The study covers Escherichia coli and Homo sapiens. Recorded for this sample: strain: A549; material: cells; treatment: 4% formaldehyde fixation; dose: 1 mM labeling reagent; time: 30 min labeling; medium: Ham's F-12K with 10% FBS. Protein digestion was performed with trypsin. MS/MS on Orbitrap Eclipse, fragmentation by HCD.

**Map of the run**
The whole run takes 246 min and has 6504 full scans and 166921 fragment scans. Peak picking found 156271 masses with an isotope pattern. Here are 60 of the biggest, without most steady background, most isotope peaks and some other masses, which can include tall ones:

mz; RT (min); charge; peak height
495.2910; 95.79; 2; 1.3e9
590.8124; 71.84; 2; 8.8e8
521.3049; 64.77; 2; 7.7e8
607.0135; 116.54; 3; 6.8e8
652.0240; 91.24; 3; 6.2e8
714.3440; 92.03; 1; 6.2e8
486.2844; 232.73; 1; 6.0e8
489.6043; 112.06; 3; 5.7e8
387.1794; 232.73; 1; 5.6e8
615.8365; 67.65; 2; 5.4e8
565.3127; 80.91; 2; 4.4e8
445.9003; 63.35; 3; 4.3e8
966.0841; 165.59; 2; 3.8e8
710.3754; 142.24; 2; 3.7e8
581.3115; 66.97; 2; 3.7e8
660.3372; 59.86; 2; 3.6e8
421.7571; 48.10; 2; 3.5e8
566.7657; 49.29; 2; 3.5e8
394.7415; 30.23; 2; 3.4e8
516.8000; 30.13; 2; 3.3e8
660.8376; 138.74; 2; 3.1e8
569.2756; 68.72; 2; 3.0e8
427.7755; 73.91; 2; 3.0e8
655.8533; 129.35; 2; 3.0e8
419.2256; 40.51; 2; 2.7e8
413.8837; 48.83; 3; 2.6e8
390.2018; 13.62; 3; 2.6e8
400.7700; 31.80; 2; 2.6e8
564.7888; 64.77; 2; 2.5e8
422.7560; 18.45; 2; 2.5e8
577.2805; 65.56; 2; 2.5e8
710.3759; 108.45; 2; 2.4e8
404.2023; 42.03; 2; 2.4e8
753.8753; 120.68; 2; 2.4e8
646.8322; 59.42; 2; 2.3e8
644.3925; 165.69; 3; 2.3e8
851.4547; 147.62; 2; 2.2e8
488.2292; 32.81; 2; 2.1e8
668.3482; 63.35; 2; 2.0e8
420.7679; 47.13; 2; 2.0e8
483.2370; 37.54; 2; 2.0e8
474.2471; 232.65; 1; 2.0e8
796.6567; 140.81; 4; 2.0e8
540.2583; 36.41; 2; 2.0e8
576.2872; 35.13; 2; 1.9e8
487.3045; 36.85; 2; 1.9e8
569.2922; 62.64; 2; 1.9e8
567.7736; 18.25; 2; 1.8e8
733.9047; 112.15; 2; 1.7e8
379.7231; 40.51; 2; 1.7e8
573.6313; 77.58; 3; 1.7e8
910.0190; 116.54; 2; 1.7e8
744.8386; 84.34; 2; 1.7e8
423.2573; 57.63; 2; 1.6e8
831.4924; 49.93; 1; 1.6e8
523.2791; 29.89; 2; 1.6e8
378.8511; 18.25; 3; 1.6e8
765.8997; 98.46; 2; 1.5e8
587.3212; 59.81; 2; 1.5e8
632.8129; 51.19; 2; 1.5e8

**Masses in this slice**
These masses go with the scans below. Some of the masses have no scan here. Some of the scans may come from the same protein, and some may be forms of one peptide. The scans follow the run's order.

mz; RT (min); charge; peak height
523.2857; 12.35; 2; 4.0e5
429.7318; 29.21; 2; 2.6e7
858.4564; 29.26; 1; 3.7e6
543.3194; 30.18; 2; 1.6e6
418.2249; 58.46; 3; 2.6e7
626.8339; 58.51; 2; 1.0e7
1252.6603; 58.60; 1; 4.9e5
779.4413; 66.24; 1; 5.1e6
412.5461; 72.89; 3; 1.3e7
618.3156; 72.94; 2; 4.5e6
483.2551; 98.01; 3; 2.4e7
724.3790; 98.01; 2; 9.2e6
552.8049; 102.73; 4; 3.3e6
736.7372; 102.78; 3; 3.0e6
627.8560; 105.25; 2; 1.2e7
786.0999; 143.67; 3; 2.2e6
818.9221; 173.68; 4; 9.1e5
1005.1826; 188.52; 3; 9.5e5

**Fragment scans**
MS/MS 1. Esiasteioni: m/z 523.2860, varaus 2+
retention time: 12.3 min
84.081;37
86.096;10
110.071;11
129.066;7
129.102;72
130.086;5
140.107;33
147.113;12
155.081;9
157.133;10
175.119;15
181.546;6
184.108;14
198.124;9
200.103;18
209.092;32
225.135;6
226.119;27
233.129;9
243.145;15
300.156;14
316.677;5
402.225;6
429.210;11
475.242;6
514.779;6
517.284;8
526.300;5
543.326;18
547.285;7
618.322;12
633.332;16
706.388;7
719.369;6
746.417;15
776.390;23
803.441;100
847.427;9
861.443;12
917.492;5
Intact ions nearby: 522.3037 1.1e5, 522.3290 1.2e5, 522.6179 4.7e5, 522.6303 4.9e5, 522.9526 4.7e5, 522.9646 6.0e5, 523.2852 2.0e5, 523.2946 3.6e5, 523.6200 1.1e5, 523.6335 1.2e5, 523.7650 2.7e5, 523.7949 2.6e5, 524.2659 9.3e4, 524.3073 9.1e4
Ions assigned: 84.08 = Imm-K-17, 86.10 = Imm-L/I, 157.13 = a1, 175.12 = y1, 300.16 = b2, 633.33 = y5, 746.42 = y6, 861.44 = y7
Candidate sequences:
* K[+56.0262]DISENKR - 0.70
Source protein: Heat shock cognate 71 kDa protein (HSPA8, P11142), if the peptide is right

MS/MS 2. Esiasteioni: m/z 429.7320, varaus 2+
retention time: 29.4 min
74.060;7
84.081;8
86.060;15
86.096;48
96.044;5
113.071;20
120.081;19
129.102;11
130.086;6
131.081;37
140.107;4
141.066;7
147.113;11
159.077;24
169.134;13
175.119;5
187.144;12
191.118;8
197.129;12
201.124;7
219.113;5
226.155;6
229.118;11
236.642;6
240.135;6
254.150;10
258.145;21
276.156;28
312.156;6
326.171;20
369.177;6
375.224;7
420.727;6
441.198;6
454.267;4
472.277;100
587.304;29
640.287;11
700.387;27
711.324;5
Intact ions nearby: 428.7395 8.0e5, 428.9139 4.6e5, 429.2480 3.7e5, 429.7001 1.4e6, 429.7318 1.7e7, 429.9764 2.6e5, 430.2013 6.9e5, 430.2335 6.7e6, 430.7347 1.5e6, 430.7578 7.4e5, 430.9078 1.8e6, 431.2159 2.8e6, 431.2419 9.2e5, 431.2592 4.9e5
Ions assigned: 74.06 = Imm-T, 84.08 = Imm-K-17, 86.10 = Imm-L/I, 129.10 = y1-18, 130.09 = y1-17, 131.08 = a2, 141.07 = b2-18, 147.11 = y1, 159.08 = b2, 169.13 = internal PV-28, 197.13 = internal PV, 201.12 = internal LD-28, 229.12 = internal LD, 236.64 = y4^2, 254.15 = b3-18, 258.15 = y2-18, 276.16 = y2, 312.16 = internal DPV, 326.17 = internal LDP, 369.18 = b4-18, 375.22 = y3, 420.73 = precursor-18^2, 441.20 = internal DPVE, 454.27 = y4-18, 472.28 = y4, 587.30 = y5, 700.39 = y6
Candidate sequences:
* GTLDPVEK - 0.99
Source protein: Heat shock cognate 71 kDa protein (HSPA8, P11142)

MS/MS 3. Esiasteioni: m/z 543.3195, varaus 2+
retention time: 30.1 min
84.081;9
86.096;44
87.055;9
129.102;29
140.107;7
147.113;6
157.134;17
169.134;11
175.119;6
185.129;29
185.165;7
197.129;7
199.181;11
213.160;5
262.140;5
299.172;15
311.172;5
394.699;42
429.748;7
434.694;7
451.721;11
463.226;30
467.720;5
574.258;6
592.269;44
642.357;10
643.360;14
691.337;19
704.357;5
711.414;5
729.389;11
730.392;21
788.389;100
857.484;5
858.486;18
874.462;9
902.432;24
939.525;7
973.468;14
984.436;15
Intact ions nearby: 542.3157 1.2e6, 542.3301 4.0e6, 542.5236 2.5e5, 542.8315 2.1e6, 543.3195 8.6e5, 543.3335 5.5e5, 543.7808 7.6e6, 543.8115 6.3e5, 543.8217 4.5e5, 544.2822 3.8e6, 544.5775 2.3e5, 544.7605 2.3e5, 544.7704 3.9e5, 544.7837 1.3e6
Ions assigned: 84.08 = Imm-K-17, 86.10 = Imm-L/I, 129.10 = y1-18, 147.11 = y1, 157.13 = a2, 185.13 = b2, 262.14 = y2, 711.41 = b6, 939.53 = b8
Candidate sequences:
* ALRDAK[+56.0262]LDK - 0.65
Source protein: Heat shock cognate 71 kDa protein (HSPA8, P11142) (or a close relative), if the peptide is right

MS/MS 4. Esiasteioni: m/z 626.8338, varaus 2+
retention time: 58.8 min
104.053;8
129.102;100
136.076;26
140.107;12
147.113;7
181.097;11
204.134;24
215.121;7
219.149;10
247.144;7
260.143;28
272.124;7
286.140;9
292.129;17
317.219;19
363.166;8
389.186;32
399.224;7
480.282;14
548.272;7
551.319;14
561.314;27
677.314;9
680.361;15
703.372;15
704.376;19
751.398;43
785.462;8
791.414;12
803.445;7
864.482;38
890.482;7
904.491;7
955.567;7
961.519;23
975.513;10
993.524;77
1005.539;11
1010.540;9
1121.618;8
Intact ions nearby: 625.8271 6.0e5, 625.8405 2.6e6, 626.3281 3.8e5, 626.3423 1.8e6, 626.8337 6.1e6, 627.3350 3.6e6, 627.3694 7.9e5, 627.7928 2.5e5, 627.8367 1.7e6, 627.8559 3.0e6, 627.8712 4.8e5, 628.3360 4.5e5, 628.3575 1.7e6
Ions assigned: 104.05 = Imm-M, 129.10 = y1-18, 136.08 = Imm-Y, 147.11 = y1, 204.13 = y2, 260.14 = b2, 272.12 = internal AEA, 317.22 = y3, 389.19 = b3, 480.28 = y4, 551.32 = y5, 561.31 = y10^2, 680.36 = y6, 751.40 = y7, 864.48 = y8, 975.51 = y9-18, 993.52 = y9, 1121.62 = y10
Candidate sequences:
* MKEIAEAYLGK - 0.99
Source protein: Heat shock cognate 71 kDa protein (HSPA8, P11142)

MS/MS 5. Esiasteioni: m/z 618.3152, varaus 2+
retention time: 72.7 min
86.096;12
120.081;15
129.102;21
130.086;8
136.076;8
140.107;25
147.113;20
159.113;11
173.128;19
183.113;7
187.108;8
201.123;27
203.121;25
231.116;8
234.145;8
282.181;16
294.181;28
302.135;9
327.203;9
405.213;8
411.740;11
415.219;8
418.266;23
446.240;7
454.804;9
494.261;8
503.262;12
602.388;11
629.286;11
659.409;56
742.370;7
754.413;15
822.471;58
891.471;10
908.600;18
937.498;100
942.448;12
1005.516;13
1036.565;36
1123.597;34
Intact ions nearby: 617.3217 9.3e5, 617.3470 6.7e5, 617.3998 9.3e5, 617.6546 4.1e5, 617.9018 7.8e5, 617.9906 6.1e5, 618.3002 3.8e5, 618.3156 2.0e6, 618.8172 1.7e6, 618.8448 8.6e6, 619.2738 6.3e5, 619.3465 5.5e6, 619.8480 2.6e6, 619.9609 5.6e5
Ions assigned: 86.10 = Imm-L/I, 120.08 = Imm-F, 129.10 = y1-18, 130.09 = y1-17, 147.11 = y1, 203.12 = a2, 231.12 = b2, 294.18 = y2, 405.21 = y3-18, 446.24 = y7^2, 494.26 = y4, 503.26 = y8^2, 629.29 = b5, 742.37 = b6, 754.41 = y6, 891.47 = y7, 942.45 = b8, 1005.52 = y8
Candidate sequences:
* MVNHFIAEFK - 0.99
Source protein: Heat shock cognate 71 kDa protein (HSPA8, P11142)

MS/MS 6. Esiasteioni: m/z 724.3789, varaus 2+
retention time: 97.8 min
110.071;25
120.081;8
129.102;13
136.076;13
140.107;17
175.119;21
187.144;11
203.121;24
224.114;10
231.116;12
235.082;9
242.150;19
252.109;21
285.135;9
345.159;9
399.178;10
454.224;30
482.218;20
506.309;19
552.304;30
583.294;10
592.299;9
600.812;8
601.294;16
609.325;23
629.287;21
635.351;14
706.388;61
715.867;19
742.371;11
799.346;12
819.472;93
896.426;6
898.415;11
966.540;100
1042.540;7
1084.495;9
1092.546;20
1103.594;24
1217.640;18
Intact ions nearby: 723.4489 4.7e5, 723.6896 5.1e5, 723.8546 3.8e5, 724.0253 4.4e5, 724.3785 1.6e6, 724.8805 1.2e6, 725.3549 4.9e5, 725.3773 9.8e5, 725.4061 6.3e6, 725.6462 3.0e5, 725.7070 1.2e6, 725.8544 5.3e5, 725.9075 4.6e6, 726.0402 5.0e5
Relative to scan 5, this peptide measures about 212.13 Da heavier. Recurring here: that scan's b2, b5 and b6. Moved by the same mass, divided by the ion's charge: that scan's y2 to 506.31 (y3 here), y4 to 706.39 (y5 here), y6 to 966.54 (y7 here), y7 to 1103.59 (y8 here), y7^2 to 552.30 (y8^2 here).
Ions assigned: 110.07 = Imm-H, 120.08 = Imm-F, 175.12 = y1, 203.12 = a2, 224.11 = internal NH-28, 231.12 = b2, 252.11 = internal NH, 285.14 = internal HF, 345.16 = b3, 399.18 = internal NHF, 454.22 = a4, 482.22 = b4, 506.31 = y3, 552.30 = y8^2, 600.81 = y9-17^2, 601.29 = a5, 609.33 = y9^2, 629.29 = b5, 635.35 = y4, 706.39 = y5, 715.87 = precursor-17^2, 742.37 = b6, 819.47 = y6, 966.54 = y7, 1103.59 = y8, 1217.64 = y9
Candidate sequences:
* MVNHFIAEFK[+56.0262]R - 0.90
Source protein: Heat shock cognate 71 kDa protein (HSPA8, P11142)

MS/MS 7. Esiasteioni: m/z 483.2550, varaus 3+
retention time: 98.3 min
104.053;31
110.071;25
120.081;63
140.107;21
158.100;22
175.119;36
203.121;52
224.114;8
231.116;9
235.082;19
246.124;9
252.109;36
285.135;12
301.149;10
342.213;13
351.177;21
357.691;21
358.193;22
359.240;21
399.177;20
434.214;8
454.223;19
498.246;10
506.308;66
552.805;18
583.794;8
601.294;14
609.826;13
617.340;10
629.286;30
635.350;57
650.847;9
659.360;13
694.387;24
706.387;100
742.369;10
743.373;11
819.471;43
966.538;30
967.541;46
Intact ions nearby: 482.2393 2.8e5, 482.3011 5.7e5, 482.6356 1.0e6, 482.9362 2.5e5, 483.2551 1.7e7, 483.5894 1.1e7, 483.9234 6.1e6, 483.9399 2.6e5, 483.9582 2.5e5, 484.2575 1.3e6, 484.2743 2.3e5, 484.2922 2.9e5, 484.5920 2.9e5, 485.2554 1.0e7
The same neutral mass as scan 6, at another charge and at about the same time. The peaks in common include scan 6's b5, b6, y1, y3, y4, y5, y6 and y7.
Ions assigned: 104.05 = Imm-M, 110.07 = Imm-H, 120.08 = Imm-F, 175.12 = y1, 203.12 = a2, 224.11 = internal NH-28, 231.12 = b2, 252.11 = internal NH, 285.14 = internal HF, 342.21 = y2-17, 351.18 = internal VNH, 359.24 = y2, 399.18 = internal NHF, 498.25 = internal VNHF, 506.31 = y3, 601.29 = a5, 617.34 = y4-18, 629.29 = b5, 635.35 = y4, 706.39 = y5, 742.37 = b6, 819.47 = y6, 966.54 = y7
Candidate sequences:
* MVNHFIAEFK[+56.0262]R - 0.90
Source protein: Heat shock cognate 71 kDa protein (HSPA8, P11142)

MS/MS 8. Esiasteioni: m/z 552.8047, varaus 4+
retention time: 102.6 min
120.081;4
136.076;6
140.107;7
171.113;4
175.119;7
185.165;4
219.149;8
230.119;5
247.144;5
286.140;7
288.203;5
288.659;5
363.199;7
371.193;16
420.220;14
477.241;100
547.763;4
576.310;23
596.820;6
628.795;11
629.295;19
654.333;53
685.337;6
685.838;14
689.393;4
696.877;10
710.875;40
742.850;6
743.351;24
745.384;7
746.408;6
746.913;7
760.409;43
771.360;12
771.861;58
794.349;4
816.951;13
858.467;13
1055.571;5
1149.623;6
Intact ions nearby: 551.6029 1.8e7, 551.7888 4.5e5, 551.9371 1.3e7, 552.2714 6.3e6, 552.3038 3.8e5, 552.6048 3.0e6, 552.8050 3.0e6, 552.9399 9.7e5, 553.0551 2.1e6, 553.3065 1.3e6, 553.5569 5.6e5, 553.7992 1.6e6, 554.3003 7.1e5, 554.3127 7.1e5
Ions assigned: 175.12 = y1, 230.12 = y5-18^2, 288.66 = y6^2, 363.20 = y3, 371.19 = b3, 420.22 = y4, 477.24 = y5, 576.31 = y6, 596.82 = b10^2, 654.33 = b11^2, 689.39 = y7, 710.88 = b12^2, 760.41 = b13^2, 816.95 = b14^2, 1055.57 = b9
Candidate sequences:
* DAK[+56.0262]LDKSQIHDIVLVGGSTR - 0.85
Source protein: Heat shock cognate 71 kDa protein (HSPA8, P11142)

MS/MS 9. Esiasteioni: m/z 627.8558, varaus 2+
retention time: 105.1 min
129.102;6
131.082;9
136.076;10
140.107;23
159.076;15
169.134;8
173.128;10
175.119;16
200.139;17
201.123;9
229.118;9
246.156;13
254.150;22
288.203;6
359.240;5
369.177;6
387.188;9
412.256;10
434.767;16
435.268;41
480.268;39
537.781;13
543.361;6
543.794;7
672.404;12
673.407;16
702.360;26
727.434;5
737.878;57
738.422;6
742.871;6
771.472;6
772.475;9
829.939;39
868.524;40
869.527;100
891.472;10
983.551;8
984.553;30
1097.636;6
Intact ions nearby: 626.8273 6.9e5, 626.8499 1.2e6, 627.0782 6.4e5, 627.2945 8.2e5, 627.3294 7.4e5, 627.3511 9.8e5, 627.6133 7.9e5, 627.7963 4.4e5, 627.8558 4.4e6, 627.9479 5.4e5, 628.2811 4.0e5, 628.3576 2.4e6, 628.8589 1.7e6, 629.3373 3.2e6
Against scan 2, this peptide measures about 396.25 Da heavier. Shared peaks include scan 2's b2. Shifted by that mass, divided by the ion's charge: scan 2's y1 to 543.36 (y4 here), y2 to 672.40 (y5 here), y3 to 771.47 (y6 here), y4 to 868.52 (y7 here), y4^2 to 434.77 (y7^2 here).
Ions assigned: 131.08 = a2, 159.08 = b2, 175.12 = y1, 254.15 = b3-18, 288.20 = y2, 359.24 = y3, 369.18 = b4-18, 387.19 = b4, 434.77 = y7^2, 543.36 = y4, 672.40 = y5, 771.47 = y6, 868.52 = y7, 983.55 = y8
Candidate sequences:
* GTLDPVEK[+56.0262]ALR - 0.90
Source protein: Heat shock cognate 71 kDa protein (HSPA8, P11142)

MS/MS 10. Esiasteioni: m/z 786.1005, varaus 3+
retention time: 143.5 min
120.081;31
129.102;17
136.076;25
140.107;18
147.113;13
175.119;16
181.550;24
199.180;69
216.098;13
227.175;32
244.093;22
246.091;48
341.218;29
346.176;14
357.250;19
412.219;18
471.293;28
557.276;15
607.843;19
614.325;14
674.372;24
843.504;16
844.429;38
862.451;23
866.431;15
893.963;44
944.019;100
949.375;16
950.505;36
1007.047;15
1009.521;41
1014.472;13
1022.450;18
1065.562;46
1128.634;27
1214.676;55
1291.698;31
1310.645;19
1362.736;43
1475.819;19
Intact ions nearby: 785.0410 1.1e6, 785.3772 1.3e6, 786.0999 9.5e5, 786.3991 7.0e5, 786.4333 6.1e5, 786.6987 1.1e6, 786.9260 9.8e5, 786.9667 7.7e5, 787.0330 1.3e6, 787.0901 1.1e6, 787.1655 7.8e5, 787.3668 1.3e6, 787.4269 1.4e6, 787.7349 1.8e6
Ions assigned: 136.08 = Imm-Y, 175.12 = y1, 199.18 = a2, 216.10 = internal NE-28, 227.18 = b2, 244.09 = internal NE, 341.22 = b3, 412.22 = internal PTAAA, 843.50 = y7, 944.02 = y18^2, 1065.56 = y20^2, 1128.63 = y10, 1291.70 = y11, 1362.74 = y12, 1475.82 = y13
Candidate sequences:
* IINEPTAAAIAYGLDK[+56.0262]KVGAER - 0.20
* IINEPTAAAIAYGLDKK[+56.0262]VGAER - 0.15
These differ only in where the modification sits.
Source protein: Heat shock cognate 71 kDa protein (HSPA8, P11142), if the peptide is right

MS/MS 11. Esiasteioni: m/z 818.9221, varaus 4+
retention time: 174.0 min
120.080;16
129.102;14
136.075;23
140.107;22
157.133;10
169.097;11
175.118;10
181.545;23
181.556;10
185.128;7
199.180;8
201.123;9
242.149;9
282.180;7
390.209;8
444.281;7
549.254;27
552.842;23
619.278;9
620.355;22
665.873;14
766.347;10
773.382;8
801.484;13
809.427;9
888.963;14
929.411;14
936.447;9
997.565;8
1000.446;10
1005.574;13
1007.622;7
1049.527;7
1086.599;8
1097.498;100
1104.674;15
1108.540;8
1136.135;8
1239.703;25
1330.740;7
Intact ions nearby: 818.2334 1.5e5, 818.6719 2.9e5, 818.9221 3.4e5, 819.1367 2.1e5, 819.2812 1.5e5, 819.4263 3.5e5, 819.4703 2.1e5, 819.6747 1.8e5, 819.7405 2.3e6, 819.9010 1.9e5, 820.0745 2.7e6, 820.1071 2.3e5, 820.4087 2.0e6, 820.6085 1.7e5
Ions assigned: 120.08 = Imm-F, 136.08 = Imm-Y, 157.13 = internal IA-28, 169.10 = internal PA, 175.12 = y1, 185.13 = internal IA, 201.12 = internal TV, 390.21 = y3, 549.25 = y9^2, 619.28 = y5, 766.35 = y6, 773.38 = b7, 929.41 = y7, 936.45 = b8, 1000.45 = y8, 1049.53 = b9, 1097.50 = y9
Candidate sequences:
* MKEIAEAYLGK[+57.0215]TVTNAVVTVPAYFNDSQR - 0.35
Source protein: Heat shock cognate 71 kDa protein (HSPA8, P11142), if the peptide is right

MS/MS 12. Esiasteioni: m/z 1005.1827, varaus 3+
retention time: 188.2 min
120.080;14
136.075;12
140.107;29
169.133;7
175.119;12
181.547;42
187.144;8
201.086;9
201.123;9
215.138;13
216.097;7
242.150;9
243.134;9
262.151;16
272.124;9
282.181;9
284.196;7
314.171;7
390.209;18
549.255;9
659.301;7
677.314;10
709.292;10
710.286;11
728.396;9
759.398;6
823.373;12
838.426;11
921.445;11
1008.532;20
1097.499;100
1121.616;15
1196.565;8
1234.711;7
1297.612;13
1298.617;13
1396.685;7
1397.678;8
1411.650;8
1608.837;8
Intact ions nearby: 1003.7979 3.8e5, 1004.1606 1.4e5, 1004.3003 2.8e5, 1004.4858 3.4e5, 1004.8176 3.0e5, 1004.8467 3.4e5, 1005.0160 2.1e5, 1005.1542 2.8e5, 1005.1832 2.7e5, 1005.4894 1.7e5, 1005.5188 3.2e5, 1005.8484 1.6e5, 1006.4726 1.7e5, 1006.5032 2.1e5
Ions assigned: 120.08 = Imm-F, 136.08 = Imm-Y, 175.12 = y1, 201.09 = internal AE, 201.12 = internal TV, 215.14 = a2, 216.10 = internal TN, 242.15 = internal GK[+56.0262], 243.13 = b2, 272.12 = internal AEA, 314.17 = b3, 390.21 = y3, 549.26 = y9^2, 659.30 = b6-18, 677.31 = b6, 759.40 = b14^2, 1097.50 = y9, 1196.57 = y10, 1297.61 = y11, 1298.62 = y11 isotope, 1396.69 = y12, 1397.68 = y12 isotope
Candidate sequences:
* EIAEAYLGK[+56.0262]TVTNAVVTVPAYFNDSQR picked at isotope +1 - 0.40
Source protein: Heat shock cognate 71 kDa protein (HSPA8, P11142), if the peptide is right

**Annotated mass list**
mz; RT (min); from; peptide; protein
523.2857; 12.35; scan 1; K[+56.0262]DISENKR (uncertain); HSPA8, if the peptide is right
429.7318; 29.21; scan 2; GTLDPVEK; HSPA8
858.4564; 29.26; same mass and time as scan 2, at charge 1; GTLDPVEK; HSPA8
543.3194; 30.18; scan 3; ALRDAK[+56.0262]LDK (uncertain); HSPA8 (or a close relative), if the peptide is right
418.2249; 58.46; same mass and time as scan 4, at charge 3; MKEIAEAYLGK; HSPA8
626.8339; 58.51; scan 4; MKEIAEAYLGK; HSPA8
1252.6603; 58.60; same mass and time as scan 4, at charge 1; MKEIAEAYLGK; HSPA8
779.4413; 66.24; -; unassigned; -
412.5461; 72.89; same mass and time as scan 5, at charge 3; MVNHFIAEFK; HSPA8
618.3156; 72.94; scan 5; MVNHFIAEFK; HSPA8
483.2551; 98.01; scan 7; MVNHFIAEFK[+56.0262]R; HSPA8
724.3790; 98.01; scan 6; MVNHFIAEFK[+56.0262]R; HSPA8
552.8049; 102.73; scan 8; DAK[+56.0262]LDKSQIHDIVLVGGSTR; HSPA8
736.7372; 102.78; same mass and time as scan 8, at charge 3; DAK[+56.0262]LDKSQIHDIVLVGGSTR; HSPA8
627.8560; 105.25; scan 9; GTLDPVEK[+56.0262]ALR; HSPA8
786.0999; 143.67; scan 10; IINEPTAAAIAYGLDK[+56.0262]KVGAER (only a guess); HSPA8, if the peptide is right
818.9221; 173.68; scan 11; MKEIAEAYLGK[+57.0215]TVTNAVVTVPAYFNDSQR (only a guess); HSPA8, if the peptide is right
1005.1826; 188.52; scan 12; EIAEAYLGK[+56.0262]TVTNAVVTVPAYFNDSQR picked at isotope +1 (only a guess); HSPA8, if the peptide is right

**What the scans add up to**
- Scans 2, 4, 5, 6, 7, 8 and 9: 6 peptides of Heat shock cognate 71 kDa protein (HSPA8, P11142). These scans cover residues 127-137, 237-247 and 312-342 of its 646 residues. Scans 1, 3, 10, 11 and 12 may belong here too.